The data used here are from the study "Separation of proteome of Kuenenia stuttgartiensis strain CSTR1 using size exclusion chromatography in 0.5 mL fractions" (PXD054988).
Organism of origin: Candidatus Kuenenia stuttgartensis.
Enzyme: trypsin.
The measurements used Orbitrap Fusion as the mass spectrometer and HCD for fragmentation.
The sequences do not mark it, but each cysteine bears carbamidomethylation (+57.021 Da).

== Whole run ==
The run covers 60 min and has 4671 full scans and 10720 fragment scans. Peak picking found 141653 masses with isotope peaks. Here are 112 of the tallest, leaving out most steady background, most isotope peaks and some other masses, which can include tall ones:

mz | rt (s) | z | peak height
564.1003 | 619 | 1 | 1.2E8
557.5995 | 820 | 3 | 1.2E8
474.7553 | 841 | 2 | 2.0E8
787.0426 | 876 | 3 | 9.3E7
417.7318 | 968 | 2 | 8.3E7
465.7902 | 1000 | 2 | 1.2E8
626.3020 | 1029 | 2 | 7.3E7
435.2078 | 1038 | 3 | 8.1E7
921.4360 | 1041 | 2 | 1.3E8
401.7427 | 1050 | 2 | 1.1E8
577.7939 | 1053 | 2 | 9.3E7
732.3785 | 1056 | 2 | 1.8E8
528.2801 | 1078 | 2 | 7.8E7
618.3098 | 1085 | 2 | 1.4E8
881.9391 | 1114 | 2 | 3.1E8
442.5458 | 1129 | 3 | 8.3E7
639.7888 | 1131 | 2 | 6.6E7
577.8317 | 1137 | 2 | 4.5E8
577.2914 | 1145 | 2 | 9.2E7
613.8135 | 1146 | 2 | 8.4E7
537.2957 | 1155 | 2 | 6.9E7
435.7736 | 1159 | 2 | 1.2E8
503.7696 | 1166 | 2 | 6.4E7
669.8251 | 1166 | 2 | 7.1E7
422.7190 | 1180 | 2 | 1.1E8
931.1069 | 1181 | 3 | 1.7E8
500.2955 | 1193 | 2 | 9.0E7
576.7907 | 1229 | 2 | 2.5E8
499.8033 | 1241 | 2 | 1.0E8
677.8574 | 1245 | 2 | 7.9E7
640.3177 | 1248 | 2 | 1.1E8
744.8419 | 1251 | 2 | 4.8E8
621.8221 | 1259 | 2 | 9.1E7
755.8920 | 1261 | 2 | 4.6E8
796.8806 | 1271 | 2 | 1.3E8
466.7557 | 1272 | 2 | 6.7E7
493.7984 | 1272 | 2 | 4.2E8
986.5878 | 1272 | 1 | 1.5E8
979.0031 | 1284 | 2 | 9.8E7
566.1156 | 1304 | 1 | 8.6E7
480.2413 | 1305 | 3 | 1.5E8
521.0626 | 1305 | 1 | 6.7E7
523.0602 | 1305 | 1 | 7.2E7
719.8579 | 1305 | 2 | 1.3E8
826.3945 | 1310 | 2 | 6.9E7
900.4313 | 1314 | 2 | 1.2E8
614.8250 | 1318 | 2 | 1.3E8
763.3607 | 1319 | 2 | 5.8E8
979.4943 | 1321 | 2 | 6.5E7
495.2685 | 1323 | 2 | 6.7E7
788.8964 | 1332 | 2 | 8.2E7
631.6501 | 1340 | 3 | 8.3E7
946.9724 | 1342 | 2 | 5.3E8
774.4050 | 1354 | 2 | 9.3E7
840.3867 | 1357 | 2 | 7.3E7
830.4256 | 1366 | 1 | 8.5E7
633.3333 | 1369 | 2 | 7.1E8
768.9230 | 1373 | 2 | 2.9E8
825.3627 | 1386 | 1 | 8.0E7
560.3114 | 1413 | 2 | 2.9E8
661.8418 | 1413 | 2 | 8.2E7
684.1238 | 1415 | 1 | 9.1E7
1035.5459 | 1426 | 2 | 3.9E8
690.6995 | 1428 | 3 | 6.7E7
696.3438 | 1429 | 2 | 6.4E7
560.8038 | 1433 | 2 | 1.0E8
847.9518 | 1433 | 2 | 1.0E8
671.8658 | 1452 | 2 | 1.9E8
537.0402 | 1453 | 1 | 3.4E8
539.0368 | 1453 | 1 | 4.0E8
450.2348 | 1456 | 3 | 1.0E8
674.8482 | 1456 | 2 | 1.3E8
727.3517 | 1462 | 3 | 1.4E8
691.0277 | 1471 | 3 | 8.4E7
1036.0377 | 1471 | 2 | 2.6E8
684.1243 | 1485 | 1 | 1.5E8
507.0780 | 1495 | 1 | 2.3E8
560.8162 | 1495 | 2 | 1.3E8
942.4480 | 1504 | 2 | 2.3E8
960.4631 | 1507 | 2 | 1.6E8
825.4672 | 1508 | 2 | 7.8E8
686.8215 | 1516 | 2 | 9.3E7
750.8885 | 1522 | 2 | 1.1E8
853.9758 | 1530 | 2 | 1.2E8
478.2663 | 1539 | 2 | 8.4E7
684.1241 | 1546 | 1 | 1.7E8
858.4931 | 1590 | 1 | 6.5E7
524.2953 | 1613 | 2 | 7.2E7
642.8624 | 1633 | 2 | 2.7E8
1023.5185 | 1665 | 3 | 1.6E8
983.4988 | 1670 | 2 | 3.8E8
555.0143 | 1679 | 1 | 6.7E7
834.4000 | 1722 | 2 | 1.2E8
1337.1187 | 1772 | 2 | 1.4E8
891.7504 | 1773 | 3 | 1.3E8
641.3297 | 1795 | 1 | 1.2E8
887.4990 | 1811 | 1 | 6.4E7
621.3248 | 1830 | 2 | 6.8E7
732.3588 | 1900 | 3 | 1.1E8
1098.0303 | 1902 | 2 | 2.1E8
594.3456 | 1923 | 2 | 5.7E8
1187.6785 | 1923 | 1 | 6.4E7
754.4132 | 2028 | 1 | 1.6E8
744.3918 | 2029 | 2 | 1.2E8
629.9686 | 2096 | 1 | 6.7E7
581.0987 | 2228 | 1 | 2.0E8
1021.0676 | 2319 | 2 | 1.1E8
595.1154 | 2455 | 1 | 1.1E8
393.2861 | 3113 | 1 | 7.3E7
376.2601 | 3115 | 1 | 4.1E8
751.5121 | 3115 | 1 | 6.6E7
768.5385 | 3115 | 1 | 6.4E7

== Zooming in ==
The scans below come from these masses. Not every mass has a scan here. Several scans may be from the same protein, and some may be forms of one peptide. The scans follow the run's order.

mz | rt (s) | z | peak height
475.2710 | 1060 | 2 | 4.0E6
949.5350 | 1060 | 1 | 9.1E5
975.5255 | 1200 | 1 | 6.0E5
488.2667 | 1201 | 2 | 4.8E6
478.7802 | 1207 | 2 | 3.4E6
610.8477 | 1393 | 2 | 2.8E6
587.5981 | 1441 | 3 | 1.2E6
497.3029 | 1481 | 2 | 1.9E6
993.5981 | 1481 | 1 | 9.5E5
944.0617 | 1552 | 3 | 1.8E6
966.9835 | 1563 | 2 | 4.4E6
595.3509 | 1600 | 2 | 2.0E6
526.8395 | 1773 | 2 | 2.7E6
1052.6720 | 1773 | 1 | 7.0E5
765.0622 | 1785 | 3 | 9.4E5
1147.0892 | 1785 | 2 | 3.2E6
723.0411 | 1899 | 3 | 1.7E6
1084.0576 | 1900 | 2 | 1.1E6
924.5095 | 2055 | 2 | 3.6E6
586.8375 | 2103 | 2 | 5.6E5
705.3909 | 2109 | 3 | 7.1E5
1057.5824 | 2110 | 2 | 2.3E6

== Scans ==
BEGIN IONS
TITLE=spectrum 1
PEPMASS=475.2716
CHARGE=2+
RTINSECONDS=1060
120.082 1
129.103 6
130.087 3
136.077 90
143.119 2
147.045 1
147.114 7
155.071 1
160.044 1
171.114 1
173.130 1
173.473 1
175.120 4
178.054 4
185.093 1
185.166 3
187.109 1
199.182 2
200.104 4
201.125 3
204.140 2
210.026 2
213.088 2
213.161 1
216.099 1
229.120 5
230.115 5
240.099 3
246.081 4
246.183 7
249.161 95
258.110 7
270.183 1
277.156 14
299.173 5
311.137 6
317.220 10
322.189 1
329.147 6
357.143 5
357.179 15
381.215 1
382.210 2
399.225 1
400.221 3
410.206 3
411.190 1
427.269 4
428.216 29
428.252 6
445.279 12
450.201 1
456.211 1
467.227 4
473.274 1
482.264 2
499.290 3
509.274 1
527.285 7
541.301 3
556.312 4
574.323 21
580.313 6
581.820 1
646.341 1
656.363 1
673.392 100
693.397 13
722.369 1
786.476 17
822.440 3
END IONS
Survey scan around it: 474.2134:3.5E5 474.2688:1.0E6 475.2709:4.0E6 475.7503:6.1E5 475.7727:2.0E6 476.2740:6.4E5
Annotation: y1 +K at 147.114 | y2 +V at 246.183 | y3 +A at 317.220 | y4 +Q at 445.279 | y5 +E at 574.323 | y6 +V at 673.392 | y7 +I at 786.476 | b2 +YI at 277.156 | y1-H2O at 129.103 | y1-NH3 at 130.087 | y4-H2O at 427.269 | y4-NH3 at 428.252 | y5-H2O at 556.312 | y6-NH3 at 656.363 | a2 at 249.161 | internal-AV-CO at 143.119 | internal-AV at 171.114 | internal-IV-CO at 185.166 | internal-QA at 200.104 | internal-VE-CO at 201.125 | internal-IV at 213.161 | internal-VE at 229.120 | internal-EQ-CO at 230.115 | internal-EQ-H2O at 240.099 | internal-EQ at 258.110 | internal-QAV at 299.173 | internal-EQA-H2O at 311.137 | internal-EQA at 329.147 | internal-VEQ at 357.179 | internal-VEQA at 428.216 | Y immonium at 136.077
Candidate: YIVEQAVK, almost certain, 99%
Source protein: Putative aspartate transaminase (KsCSTR_47660, A0A6G7GXV2, Kuenenia stuttgartiensis)

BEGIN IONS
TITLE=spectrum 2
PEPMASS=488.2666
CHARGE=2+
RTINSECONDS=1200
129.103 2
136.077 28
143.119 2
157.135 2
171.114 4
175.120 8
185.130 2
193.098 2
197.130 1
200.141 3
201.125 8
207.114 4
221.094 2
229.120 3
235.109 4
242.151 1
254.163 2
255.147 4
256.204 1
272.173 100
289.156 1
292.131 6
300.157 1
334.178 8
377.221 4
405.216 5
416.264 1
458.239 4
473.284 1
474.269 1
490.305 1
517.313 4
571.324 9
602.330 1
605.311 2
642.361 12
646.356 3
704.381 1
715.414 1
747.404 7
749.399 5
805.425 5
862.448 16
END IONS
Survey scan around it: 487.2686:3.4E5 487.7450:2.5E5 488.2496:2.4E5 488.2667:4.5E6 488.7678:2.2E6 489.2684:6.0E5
Annotation: y1 +R at 175.120 | y2 +P at 272.173 | y4 +AD at 458.239 | y5 +I at 571.324 | y6 +A at 642.361 | y7 +Y at 805.425 | y8 +G at 862.448 | b2 +IG at 171.114 | b3 +Y at 334.178 | b4 +A at 405.216 | y2-H2O at 254.163 | y2-NH3 at 255.147 | a2 at 143.119 | a4 at 377.221 | internal-AI-CO at 157.135 | internal-AI at 185.130 | internal-GY-CO at 193.098 | internal-YA-CO at 207.114 | internal-GY at 221.094 | internal-YA at 235.109 | internal-GYA at 292.131 | internal-IAD at 300.157 | Y immonium at 136.077
Candidate: IGYAIADPR, almost certain, 99%
Source protein: Putative aspartate transaminase (KsCSTR_47660, A0A6G7GXV2, Kuenenia stuttgartiensis)

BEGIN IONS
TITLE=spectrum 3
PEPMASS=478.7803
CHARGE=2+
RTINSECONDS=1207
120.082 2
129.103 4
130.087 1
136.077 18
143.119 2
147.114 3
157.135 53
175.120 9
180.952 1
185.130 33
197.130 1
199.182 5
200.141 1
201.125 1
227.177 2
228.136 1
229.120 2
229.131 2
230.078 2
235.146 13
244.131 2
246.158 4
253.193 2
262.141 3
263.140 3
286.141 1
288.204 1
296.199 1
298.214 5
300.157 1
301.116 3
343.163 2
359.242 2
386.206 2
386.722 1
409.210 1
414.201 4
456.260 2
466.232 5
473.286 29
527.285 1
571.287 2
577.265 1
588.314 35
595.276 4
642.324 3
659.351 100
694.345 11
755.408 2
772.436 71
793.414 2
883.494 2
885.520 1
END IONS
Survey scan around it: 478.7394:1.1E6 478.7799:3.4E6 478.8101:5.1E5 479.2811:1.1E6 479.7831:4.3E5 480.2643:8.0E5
Annotation: y1 +R at 175.120 | y2 +L at 288.204 | y7 at 772.436 | y7++ at 386.722 | y8 +I at 885.520 | b2 +AI at 185.130 | y3-NH3 at 386.206 | y7-NH3 at 755.408 | a2 at 157.135 | internal-NLD at 343.163 | internal-ANLD at 414.201
Candidate: AIAANLDLR, less likely, 30%
Source protein: Putative multicomponent efflux pump (Outer membrane subunit, RND family of ABC transporters) (OPRM, Q1Q007, Kuenenia stuttgartiensis), if the peptide is right
Likely also present: YVVEGFDK [z=2] - y1 at 147.114 | y2 at 262.141 | b2 at 263.140 | y3 at 409.210 | y4 at 466.232 | y5 at 595.276 | y6 at 694.345 | y7 at 793.414

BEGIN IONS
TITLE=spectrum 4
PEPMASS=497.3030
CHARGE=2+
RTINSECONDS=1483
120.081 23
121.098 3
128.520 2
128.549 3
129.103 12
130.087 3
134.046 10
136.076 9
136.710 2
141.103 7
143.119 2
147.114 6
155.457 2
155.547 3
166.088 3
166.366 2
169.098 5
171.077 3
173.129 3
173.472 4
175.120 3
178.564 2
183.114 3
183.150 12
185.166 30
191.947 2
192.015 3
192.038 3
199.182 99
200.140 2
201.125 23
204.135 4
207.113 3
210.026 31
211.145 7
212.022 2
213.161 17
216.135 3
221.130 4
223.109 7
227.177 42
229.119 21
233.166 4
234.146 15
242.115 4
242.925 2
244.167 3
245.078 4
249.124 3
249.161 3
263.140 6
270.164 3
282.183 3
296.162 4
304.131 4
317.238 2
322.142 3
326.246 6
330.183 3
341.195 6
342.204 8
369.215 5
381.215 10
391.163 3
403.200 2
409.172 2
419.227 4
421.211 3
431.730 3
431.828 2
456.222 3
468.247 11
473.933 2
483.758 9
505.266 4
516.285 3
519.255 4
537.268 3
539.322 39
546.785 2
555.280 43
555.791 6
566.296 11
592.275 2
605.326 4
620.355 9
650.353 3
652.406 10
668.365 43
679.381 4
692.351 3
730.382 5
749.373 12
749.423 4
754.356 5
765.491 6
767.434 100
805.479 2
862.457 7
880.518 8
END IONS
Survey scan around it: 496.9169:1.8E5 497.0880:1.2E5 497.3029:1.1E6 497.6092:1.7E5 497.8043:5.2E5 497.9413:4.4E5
Annotation: y1 +K at 147.114 | y2 +S at 234.146 | y3 +F at 381.215 | y4 +S at 468.247 | y5 +S at 555.280 | y6 +I at 668.365 | y7 +V at 767.434 | y8 +I at 880.518 | b2 +LI at 227.177 | b3 +V at 326.246 | y1-H2O at 129.103 | y1-NH3 at 130.087 | y2-H2O at 216.135 | y5-H2O at 537.268 | y6-H2O at 650.353 | y7-H2O at 749.423 | a2 at 199.182 | internal-IS-CO at 173.129 | internal-IS-H2O at 183.114 | internal-IV-CO at 185.166 | internal-IS at 201.125 | internal-IV at 213.161 | internal-SSF-H2O at 304.131 | internal-SSF at 322.142 | internal-SSFS at 409.172 | F immonium at 120.081
Candidate: LIVISSFSK, almost certain, 99%
Source protein: Putative aspartate transaminase (KsCSTR_47660, A0A6G7GXV2, Kuenenia stuttgartiensis)

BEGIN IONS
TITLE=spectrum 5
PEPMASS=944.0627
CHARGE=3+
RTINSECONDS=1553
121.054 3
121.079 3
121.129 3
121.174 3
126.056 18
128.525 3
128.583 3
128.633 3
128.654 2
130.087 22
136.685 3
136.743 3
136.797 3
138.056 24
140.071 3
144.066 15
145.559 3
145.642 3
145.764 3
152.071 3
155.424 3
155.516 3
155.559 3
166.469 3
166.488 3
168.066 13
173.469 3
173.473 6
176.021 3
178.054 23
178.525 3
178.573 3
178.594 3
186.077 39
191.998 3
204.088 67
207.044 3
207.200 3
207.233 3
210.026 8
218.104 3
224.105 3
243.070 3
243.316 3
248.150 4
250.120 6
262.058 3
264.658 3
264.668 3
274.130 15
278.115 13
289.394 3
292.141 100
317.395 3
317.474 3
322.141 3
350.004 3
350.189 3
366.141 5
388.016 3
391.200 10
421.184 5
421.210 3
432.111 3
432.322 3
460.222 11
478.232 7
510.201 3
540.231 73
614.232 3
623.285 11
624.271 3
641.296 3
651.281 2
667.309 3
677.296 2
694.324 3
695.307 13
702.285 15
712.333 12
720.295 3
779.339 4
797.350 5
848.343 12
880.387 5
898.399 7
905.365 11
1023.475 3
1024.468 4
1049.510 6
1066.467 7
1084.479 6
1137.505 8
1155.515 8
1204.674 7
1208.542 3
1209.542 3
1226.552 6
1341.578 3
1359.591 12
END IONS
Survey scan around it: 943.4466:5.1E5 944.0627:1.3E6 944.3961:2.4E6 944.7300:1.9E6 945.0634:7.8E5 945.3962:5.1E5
Annotation: none made
Candidate: unidentified

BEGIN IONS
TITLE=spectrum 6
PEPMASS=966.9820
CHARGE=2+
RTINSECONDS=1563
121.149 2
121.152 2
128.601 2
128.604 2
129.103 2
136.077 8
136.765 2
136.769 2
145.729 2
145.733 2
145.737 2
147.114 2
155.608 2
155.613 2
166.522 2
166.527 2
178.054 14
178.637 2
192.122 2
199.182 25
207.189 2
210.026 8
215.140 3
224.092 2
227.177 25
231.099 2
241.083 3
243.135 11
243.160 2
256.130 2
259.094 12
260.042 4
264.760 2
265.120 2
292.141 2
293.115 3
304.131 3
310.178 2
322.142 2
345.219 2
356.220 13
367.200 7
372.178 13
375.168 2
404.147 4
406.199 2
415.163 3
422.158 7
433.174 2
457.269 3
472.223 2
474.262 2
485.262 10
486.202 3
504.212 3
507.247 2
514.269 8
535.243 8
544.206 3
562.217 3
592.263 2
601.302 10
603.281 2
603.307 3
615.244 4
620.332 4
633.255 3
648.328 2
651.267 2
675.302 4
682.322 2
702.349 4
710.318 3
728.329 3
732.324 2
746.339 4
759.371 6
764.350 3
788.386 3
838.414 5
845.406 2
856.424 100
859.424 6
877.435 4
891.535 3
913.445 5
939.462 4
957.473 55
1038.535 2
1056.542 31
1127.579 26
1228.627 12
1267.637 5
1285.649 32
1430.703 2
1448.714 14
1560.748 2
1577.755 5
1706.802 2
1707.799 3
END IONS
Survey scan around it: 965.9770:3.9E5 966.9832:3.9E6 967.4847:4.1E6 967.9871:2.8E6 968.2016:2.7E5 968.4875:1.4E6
Annotation: y1 +K at 147.114 | y2 +Y at 310.178 | y3 +G at 367.200 | y4 +F at 514.269 | y5 +S at 601.302 | y6 +T at 702.349 | y7 +G at 759.371 | y8 +P at 856.424 | y9 +T at 957.473 | y10 +V at 1056.542 | y11 +A at 1127.579 | y12 +T at 1228.627 | y13 +G at 1285.649 | y14 +Y at 1448.714 | y15 +E at 1577.755 | y16 +E at 1706.802 | b2 +IL at 227.177 | b3 +E at 356.220 | b4 +E at 485.262 | b5 +Y at 648.328 | b8 +GTA at 877.435 | y1-H2O at 129.103 | y8-H2O at 838.414 | y9-H2O at 939.462 | y10-H2O at 1038.535 | y13-H2O at 1267.637 | y14-H2O at 1430.703 | b7-H2O at 788.386 | b8-H2O at 859.424 | a2 at 199.182 | a4 at 457.269 | a5 at 620.332 | internal-LE-CO at 215.140 | internal-EE-CO at 231.099 | internal-EE-H2O at 241.083 | internal-LE at 243.135 | internal-TPG at 256.130 | internal-EE at 259.094 | internal-EY-CO at 265.120 | internal-EY at 293.115 | internal-YGT-H2O at 304.131 | internal-YGT at 322.142 | internal-LEE at 372.178 | internal-EEY-H2O at 404.147 | internal-EEY at 422.158 | internal-LEEY at 535.243 | Y immonium at 136.077 | y16 M+1 at 1707.799
Candidate: ILEEYGTAVTPGTSFGYK, almost certain, 99%
Source protein: Putative aspartate transaminase (KsCSTR_47660, A0A6G7GXV2, Kuenenia stuttgartiensis)

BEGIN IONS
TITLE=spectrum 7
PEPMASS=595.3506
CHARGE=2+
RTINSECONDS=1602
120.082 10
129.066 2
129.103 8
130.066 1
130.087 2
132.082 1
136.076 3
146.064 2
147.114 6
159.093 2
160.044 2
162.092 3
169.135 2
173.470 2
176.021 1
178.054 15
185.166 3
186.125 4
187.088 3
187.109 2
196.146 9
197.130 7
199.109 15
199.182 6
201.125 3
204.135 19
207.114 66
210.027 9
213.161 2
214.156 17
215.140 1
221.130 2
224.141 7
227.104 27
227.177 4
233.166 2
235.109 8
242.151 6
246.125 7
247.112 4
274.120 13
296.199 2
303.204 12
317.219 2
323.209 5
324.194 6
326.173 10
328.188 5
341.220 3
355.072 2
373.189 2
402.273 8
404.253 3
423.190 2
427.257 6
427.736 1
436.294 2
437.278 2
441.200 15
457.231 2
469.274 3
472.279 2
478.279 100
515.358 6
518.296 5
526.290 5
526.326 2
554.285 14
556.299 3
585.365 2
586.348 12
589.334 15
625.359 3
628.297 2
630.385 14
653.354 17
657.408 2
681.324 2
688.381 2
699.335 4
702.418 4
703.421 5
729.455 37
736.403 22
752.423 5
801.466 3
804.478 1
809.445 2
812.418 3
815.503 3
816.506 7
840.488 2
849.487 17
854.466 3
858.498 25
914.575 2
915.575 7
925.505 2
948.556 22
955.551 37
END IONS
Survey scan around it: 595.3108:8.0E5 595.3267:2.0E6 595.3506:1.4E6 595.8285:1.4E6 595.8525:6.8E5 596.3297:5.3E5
Annotation: y1 +K at 147.114 | y2 +G at 204.135 | y3 +L at 317.219 | y4 +S at 404.253 | y5 +N at 518.296 | y6 +A at 589.334 | y7 +F at 736.403 | y8 +L at 849.487 | y9 +V at 948.556 | b2 +QI at 242.151 | b3 +V at 341.220 | y1-H2O at 129.103 | y1-NH3 at 130.087 | y2-H2O at 186.125 | y2-NH3 at 187.109 | b2-H2O at 224.141 | b3-H2O at 323.209 | b3-NH3 at 324.194 | b4-H2O at 436.294 | b4-NH3 at 437.278 | a2 at 214.156 | p-H2O++ at 586.348 | F immonium at 120.082
Candidate: QIVLFANSLGK, almost certain, 99%
Source protein: Putative aspartate transaminase (KsCSTR_47660, A0A6G7GXV2, Kuenenia stuttgartiensis)
Likely also present: SFPEVDIVVGK [z=2] - b2 at 235.109 | y3 at 303.204 | y4 at 402.273 | y5 at 515.358 | y6 at 630.385 | y7 at 729.455 | y8 at 858.498 | y9 at 955.551

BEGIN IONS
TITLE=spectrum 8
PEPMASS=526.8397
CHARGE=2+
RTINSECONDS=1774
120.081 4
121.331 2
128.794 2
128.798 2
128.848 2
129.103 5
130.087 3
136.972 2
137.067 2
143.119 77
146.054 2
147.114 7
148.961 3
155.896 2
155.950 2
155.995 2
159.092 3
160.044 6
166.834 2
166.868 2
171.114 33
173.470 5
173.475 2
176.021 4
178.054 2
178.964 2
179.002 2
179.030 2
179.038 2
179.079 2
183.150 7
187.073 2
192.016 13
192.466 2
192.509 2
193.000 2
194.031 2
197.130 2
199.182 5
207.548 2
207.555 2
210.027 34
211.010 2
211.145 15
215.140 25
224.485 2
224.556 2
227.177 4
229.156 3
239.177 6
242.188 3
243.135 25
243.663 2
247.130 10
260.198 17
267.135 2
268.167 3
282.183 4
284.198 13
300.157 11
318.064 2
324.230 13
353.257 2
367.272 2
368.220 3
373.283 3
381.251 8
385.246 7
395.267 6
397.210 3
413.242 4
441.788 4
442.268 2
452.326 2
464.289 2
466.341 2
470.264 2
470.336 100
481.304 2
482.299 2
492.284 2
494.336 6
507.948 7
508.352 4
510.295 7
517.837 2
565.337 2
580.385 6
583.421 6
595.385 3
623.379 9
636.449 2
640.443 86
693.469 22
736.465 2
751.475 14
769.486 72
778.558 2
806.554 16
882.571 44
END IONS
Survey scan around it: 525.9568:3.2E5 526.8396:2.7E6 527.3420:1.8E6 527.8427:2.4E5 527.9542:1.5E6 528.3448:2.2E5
Annotation: y1 +K at 147.114 | y2 +I at 260.198 | y3 +I at 373.283 | y4 +P at 470.336 | y5 +I at 583.421 | y6 +G at 640.443 | y7 +E at 769.486 | y7++ at 385.246 | y8 +L at 882.571 | y8++ at 441.788 | b2 +GI at 171.114 | b3 +L at 284.198 | b4 +E at 413.242 | b5 +G at 470.264 | y1-H2O at 129.103 | y1-NH3 at 130.087 | y2-H2O at 242.188 | y4-H2O at 452.326 | y7-H2O at 751.475 | b6-H2O at 565.337 | a2 at 143.119 | a5 at 442.268 | p-H2O++ at 517.837 | internal-IP-CO at 183.150 | internal-EG at 187.073 | internal-IL-CO at 199.182 | internal-IP at 211.145 | internal-LE-CO at 215.140 | internal-IL at 227.177 | internal-LE at 243.135 | internal-GIP at 268.167 | internal-LEG at 300.157 | internal-IPI at 324.230 | internal-GIPI at 381.251 | internal-EGIP at 397.210
Candidate: GILEGIPIIK, almost certain, 99%
Source protein: Putative aspartate transaminase (KsCSTR_47660, A0A6G7GXV2, Kuenenia stuttgartiensis)

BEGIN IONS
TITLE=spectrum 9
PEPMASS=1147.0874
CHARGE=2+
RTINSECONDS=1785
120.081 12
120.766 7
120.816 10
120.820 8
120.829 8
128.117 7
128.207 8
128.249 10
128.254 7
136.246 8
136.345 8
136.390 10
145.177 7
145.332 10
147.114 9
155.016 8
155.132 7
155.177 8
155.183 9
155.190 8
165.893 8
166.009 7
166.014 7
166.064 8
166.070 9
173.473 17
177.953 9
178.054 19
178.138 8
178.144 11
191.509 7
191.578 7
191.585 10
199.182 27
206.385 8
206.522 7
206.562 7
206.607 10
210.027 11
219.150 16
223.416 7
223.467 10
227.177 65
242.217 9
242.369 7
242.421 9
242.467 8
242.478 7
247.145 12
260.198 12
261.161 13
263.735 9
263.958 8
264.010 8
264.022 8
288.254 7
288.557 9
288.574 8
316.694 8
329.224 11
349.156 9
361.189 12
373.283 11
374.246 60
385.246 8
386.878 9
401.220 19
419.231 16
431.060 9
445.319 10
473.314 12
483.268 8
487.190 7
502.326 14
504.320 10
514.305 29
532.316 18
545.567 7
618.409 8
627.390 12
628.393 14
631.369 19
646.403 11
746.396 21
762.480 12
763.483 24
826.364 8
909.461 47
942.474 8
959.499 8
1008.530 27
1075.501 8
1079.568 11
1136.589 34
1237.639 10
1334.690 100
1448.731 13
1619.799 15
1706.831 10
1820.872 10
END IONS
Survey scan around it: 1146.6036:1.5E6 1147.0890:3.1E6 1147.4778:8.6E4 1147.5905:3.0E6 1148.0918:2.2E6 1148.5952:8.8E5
Annotation: y1 +K at 147.114 | y2 +L at 260.198 | y3 +L at 373.283 | y4 +E at 502.326 | y5 +E at 631.369 | y6 +D at 746.396 | y7 +Y at 909.461 | y8 +V at 1008.530 | y9 +A at 1079.568 | y10 +G at 1136.589 | y11 +T at 1237.639 | y12 +P at 1334.690 | y13 +N at 1448.731 | y15 +GN at 1619.799 | y16 +S at 1706.831 | y17 +N at 1820.872 | b2 +II at 227.177 | b3 +F at 374.246 | b4 +V at 473.314 | b9 at 959.499 | b9-NH3 at 942.474 | a2 at 199.182 | a4 at 445.319 | internal-FV-CO at 219.150 | internal-FV at 247.145 | internal-IF at 261.161 | internal-FVN at 361.189 | F immonium at 120.081
Candidate: IIFVNSGNNPTGAVYDEELLK, almost certain, 99%
Source protein: Putative aspartate transaminase (KsCSTR_47660, A0A6G7GXV2, Kuenenia stuttgartiensis)

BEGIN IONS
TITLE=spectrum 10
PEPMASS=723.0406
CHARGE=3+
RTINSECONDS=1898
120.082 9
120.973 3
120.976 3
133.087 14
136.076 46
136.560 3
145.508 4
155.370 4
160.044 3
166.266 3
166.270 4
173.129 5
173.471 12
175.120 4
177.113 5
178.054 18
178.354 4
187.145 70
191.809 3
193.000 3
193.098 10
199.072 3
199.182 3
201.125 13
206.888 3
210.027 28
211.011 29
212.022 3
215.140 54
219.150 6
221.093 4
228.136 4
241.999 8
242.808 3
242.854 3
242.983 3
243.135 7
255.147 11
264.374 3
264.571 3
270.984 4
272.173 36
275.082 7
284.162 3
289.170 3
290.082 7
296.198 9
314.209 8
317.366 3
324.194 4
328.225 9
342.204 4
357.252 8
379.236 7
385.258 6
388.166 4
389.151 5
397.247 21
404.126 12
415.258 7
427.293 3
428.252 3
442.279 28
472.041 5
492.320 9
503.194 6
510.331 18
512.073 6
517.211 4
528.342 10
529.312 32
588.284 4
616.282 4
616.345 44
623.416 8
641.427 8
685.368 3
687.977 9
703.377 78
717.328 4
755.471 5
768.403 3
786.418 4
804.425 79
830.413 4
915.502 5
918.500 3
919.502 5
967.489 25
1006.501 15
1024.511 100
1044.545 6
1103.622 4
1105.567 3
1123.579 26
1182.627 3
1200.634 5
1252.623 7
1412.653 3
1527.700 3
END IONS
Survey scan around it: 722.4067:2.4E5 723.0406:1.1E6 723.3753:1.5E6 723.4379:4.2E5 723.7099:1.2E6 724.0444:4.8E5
Annotation: y1 +R at 175.120 | y2 +P at 272.173 | y3 +L at 385.258 | y4 +G at 442.279 | y5 +S at 529.312 | y6 +S at 616.345 | y7 +S at 703.377 | y8 +T at 804.425 | y9 +Y at 967.489 | y10 +G at 1024.511 | y11 +V at 1123.579 | y12 +E at 1252.623 | y13 +C at 1412.653 | b2 +TI at 215.140 | b3 +I at 328.225 | b4 +S at 415.258 | b5 +L at 528.342 | b6 +L at 641.427 | b7 +N at 755.471 | b8 +C at 915.502 | b9 +E at 1044.545 | b11 +VG at 1200.634 | y2-NH3 at 255.147 | y7-H2O at 685.368 | y8-H2O at 786.418 | y10-H2O at 1006.501 | y11-H2O at 1105.567 | b4-H2O at 397.247 | b5-H2O at 510.331 | b6-H2O at 623.416 | b11-H2O at 1182.627 | a2 at 187.145 | internal-IS-CO at 173.129 | internal-GY-CO at 193.098 | internal-IS at 201.125 | internal-GY at 221.093 | internal-LN at 228.136 | internal-NC at 275.082 | internal-CE at 290.082 | internal-IIS-H2O at 296.198 | internal-IIS at 314.209 | internal-LNC at 388.166 | internal-CEV at 389.151 | internal-NCE at 404.126 | internal-IISL at 427.293 | internal-SLLN at 428.252 | internal-NCEV at 503.194 | internal-LNCE at 517.211 | Y immonium at 136.076
Candidate: TIISLLNCEVGYTSSSGLPR, almost certain, 99%
Source protein: Putative aspartate transaminase (KsCSTR_47660, A0A6G7GXV2, Kuenenia stuttgartiensis)

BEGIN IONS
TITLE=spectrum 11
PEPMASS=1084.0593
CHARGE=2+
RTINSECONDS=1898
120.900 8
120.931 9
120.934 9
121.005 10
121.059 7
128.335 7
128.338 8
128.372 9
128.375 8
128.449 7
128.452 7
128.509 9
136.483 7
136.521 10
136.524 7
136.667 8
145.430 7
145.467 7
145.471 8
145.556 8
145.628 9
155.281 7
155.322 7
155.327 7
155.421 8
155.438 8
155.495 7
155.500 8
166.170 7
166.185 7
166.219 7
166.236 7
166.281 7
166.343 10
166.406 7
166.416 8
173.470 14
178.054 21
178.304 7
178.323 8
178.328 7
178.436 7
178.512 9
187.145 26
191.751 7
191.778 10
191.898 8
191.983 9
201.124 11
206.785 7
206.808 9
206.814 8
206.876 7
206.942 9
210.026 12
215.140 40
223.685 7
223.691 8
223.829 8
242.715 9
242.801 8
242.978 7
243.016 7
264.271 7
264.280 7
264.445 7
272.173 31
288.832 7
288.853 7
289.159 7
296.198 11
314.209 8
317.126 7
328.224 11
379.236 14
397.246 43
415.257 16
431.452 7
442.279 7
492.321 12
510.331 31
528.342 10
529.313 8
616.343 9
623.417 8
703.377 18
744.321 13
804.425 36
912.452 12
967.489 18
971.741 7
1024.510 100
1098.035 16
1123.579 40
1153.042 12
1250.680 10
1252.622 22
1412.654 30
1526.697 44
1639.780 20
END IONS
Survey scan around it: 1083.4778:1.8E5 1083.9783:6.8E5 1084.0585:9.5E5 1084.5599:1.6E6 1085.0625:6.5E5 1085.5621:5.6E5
The same neutral mass as scan 10, in a different charge state and at about the same time. Recurring here: scan 10's y6, y7, y8, y9, y10, y11, y12 and y13.
Annotation: y2 +PR at 272.173 | y4 +GL at 442.279 | y5 +S at 529.313 | y6 +S at 616.343 | y7 +S at 703.377 | y8 +T at 804.425 | y9 +Y at 967.489 | y10 +G at 1024.510 | y11 +V at 1123.579 | y12 +E at 1252.622 | y13 +C at 1412.654 | y14 +N at 1526.697 | y15 +L at 1639.780 | b2 +TI at 215.140 | b3 +I at 328.224 | b4 +S at 415.257 | b5 +L at 528.342 | b4-H2O at 397.246 | b5-H2O at 510.331 | b6-H2O at 623.417 | a2 at 187.145 | internal-IS at 201.124 | internal-IIS-H2O at 296.198 | internal-IIS at 314.209
Candidate: TIISLLNCEVGYTSSSGLPR, almost certain, 99%
Source protein: Putative aspartate transaminase (KsCSTR_47660, A0A6G7GXV2, Kuenenia stuttgartiensis)

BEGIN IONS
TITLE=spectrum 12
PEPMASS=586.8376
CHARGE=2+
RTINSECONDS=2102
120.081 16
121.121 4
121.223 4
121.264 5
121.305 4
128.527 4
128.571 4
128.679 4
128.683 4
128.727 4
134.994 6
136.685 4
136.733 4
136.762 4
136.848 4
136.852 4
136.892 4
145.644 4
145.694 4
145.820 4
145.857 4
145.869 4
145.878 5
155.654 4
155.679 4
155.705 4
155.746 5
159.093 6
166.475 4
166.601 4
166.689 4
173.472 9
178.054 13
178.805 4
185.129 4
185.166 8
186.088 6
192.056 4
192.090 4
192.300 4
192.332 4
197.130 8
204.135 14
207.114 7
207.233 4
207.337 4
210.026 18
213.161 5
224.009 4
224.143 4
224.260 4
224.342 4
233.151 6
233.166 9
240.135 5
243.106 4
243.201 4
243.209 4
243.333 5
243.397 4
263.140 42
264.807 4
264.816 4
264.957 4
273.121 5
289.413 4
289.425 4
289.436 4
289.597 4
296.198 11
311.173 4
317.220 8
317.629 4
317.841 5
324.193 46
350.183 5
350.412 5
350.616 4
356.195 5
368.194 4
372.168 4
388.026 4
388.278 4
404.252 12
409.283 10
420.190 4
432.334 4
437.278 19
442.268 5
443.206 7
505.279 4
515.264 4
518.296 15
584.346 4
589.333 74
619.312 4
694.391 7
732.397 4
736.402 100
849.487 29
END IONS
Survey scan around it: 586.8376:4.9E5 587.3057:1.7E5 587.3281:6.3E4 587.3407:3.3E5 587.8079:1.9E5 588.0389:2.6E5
Relative to scan 7, this peptide measures about 17.03 Da lighter. The peaks in common include that scan's y2, y3, y4, y5, y6, y7 and y8. Moved by the same mass: that scan's b3 to 324.193.
Annotation: y2 +GK at 204.135 | y3 +L at 317.220 | y4 +S at 404.252 | y5 +N at 518.296 | y6 +A at 589.333 | y7 +F at 736.402 | y8 +L at 849.487 | b3 +(pyro)-QIV at 324.193 | b4 +L at 437.278 | b5 +F at 584.346 | b2-H2O at 207.114 | a2 at 197.130 | a3 at 296.198 | a4 at 409.283 | internal-IV-CO at 185.166 | internal-AN at 186.088 | internal-IV at 213.161 | internal-ANS at 273.121 | internal-FANS at 420.190 | F immonium at 120.081
Candidate: (pyro)-QIVLFANSLGK, almost certain, 99%
Source protein: Putative aspartate transaminase (KsCSTR_47660, A0A6G7GXV2, Kuenenia stuttgartiensis)

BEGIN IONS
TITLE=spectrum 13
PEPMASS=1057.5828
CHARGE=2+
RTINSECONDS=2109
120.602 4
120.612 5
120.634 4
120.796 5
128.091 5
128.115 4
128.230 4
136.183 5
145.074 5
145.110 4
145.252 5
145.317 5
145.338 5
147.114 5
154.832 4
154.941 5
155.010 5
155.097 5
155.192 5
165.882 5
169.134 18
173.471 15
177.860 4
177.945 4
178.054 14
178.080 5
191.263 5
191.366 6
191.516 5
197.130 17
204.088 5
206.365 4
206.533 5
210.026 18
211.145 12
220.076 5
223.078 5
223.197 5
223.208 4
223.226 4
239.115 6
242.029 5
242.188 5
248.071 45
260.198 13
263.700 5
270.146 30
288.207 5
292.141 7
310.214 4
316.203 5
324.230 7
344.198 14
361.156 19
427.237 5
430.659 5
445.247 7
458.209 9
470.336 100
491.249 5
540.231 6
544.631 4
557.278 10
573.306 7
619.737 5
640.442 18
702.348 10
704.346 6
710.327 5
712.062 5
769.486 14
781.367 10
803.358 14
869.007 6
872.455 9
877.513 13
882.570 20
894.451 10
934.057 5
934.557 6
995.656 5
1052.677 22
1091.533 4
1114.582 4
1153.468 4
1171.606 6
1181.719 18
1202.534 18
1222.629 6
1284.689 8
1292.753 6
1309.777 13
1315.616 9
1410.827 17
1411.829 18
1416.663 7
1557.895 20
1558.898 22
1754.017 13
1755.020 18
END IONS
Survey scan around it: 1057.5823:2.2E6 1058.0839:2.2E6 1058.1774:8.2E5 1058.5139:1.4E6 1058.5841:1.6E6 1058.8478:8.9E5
Relative to scan 8, this peptide measures about 1061.49 Da heavier. The peaks in common include that scan's y1, y2, y4, y6, y7 and y8.
Annotation: y1 +K at 147.114 | y2 +I at 260.198 | y4 +PI at 470.336 | y6 +GI at 640.442 | y7 +E at 769.486 | y8 +L at 882.570 | y9 +I at 995.656 | y10 +G at 1052.677 | y11 +E at 1181.719 | y12 +Q at 1309.777 | y13 +T at 1410.827 | y14 +F at 1557.895 | y16 +PV at 1754.017 | y16++ at 877.513 | y17++ +L at 934.057 | b2 +SC at 248.071 | b3 +L at 361.156 | b4 +P at 458.209 | b5 +V at 557.278 | b6 +F at 704.346 | y2-H2O at 242.188 | y12-NH3 at 1292.753 | y16-NH3++ at 869.007 | a2 at 220.076 | internal-PV-CO at 169.134 | internal-PV at 197.130 | internal-LP at 211.145 | internal-LPV at 310.214 | internal-IPI at 324.230 | internal-PVF at 344.198 | internal-PVFT at 445.247 | internal-PVFTQ at 573.306 | internal-PVFTQE at 702.348 | y17++ M+1 at 934.557 | y13 M+1 at 1411.829 | y14 M+1 at 1558.898 | y16 M+1 at 1755.020
Candidate: SCLPVFTQEGILEGIPIIK, almost certain, 99%
Source protein: Putative aspartate transaminase (KsCSTR_47660, A0A6G7GXV2, Kuenenia stuttgartiensis)

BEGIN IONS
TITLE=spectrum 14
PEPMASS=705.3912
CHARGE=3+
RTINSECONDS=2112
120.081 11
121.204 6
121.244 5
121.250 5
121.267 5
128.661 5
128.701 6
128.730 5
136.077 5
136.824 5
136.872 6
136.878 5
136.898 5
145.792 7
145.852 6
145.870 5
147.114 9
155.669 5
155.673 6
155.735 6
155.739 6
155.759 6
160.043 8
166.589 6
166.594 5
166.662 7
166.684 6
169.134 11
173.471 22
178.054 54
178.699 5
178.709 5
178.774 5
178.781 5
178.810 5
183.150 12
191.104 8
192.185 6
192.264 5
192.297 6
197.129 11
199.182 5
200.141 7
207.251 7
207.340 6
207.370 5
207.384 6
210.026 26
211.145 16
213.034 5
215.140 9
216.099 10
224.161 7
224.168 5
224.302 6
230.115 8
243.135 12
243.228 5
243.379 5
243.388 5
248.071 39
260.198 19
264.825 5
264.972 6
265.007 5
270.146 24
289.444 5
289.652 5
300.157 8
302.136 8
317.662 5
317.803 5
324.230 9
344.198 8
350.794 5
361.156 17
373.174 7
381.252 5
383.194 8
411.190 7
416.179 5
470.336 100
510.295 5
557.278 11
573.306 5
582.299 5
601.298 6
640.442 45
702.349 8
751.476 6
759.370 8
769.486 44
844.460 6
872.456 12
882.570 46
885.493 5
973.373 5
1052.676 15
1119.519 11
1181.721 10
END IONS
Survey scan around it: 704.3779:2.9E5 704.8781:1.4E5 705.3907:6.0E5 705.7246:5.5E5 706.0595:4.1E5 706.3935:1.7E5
The same neutral mass as scan 13, in a different charge state and at about the same time. Shared peaks include scan 13's y1, y2, y4, y6, y7, y8, y10 and y11.
Annotation: y1 +K at 147.114 | y2 +I at 260.198 | y4 +PI at 470.336 | y6 +GI at 640.442 | y7 +E at 769.486 | y8 +L at 882.570 | y10 +GI at 1052.676 | y11 +E at 1181.721 | b2 +SC at 248.071 | b3 +L at 361.156 | b5 +PV at 557.278 | b10 at 1119.519 | y7-H2O at 751.476 | internal-EGI at 300.157 | internal-IPI at 324.230 | internal-PVF at 344.198 | internal-GIPI at 381.252 | internal-TQEG at 416.179 | internal-PVFTQ at 573.306 | internal-PVFTQE at 702.349 | F immonium at 120.081
Candidate: SCLPVFTQEGILEGIPIIK, almost certain, 99%
Source protein: Putative aspartate transaminase (KsCSTR_47660, A0A6G7GXV2, Kuenenia stuttgartiensis)

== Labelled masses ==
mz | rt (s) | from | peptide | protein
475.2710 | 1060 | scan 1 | YIVEQAVK | Putative aspartate transaminase (A0A6G7GXV2)
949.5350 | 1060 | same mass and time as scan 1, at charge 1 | YIVEQAVK | Putative aspartate transaminase (A0A6G7GXV2)
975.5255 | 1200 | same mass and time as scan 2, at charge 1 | IGYAIADPR | Putative aspartate transaminase (A0A6G7GXV2)
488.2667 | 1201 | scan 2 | IGYAIADPR | Putative aspartate transaminase (A0A6G7GXV2)
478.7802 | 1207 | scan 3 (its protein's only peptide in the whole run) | AIAANLDLR (only a guess) | OPRM, if the peptide is right (rests on one peptide)
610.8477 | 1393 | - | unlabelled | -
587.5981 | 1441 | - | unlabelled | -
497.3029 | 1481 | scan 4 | LIVISSFSK | Putative aspartate transaminase (A0A6G7GXV2)
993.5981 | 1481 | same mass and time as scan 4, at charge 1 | LIVISSFSK | Putative aspartate transaminase (A0A6G7GXV2)
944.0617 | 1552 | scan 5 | unlabelled | -
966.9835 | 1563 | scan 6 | ILEEYGTAVTPGTSFGYK | Putative aspartate transaminase (A0A6G7GXV2)
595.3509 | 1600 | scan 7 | QIVLFANSLGK | Putative aspartate transaminase (A0A6G7GXV2)
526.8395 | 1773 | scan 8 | GILEGIPIIK | Putative aspartate transaminase (A0A6G7GXV2)
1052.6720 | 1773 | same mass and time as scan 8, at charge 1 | GILEGIPIIK | Putative aspartate transaminase (A0A6G7GXV2)
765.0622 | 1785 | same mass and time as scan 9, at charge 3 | IIFVNSGNNPTGAVYDEELLK | Putative aspartate transaminase (A0A6G7GXV2)
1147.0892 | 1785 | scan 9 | IIFVNSGNNPTGAVYDEELLK | Putative aspartate transaminase (A0A6G7GXV2)
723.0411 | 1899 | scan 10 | TIISLLNCEVGYTSSSGLPR | Putative aspartate transaminase (A0A6G7GXV2)
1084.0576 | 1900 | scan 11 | TIISLLNCEVGYTSSSGLPR | Putative aspartate transaminase (A0A6G7GXV2)
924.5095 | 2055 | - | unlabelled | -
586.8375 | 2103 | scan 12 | (pyro)-QIVLFANSLGK | Putative aspartate transaminase (A0A6G7GXV2)
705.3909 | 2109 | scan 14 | SCLPVFTQEGILEGIPIIK | Putative aspartate transaminase (A0A6G7GXV2)
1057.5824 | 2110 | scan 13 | SCLPVFTQEGILEGIPIIK | Putative aspartate transaminase (A0A6G7GXV2)

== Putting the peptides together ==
- Scans 1, 2, 4, 6, 7, 8, 9, 10, 11, 12, 13 and 14: 9 peptides of Putative aspartate transaminase (KsCSTR_47660, A0A6G7GXV2, Kuenenia stuttgartiensis). These scans cover residues 59-78, 172-200, 231-239, 248-256, 270-288, 344-361 and 381-391 of its 399 residues.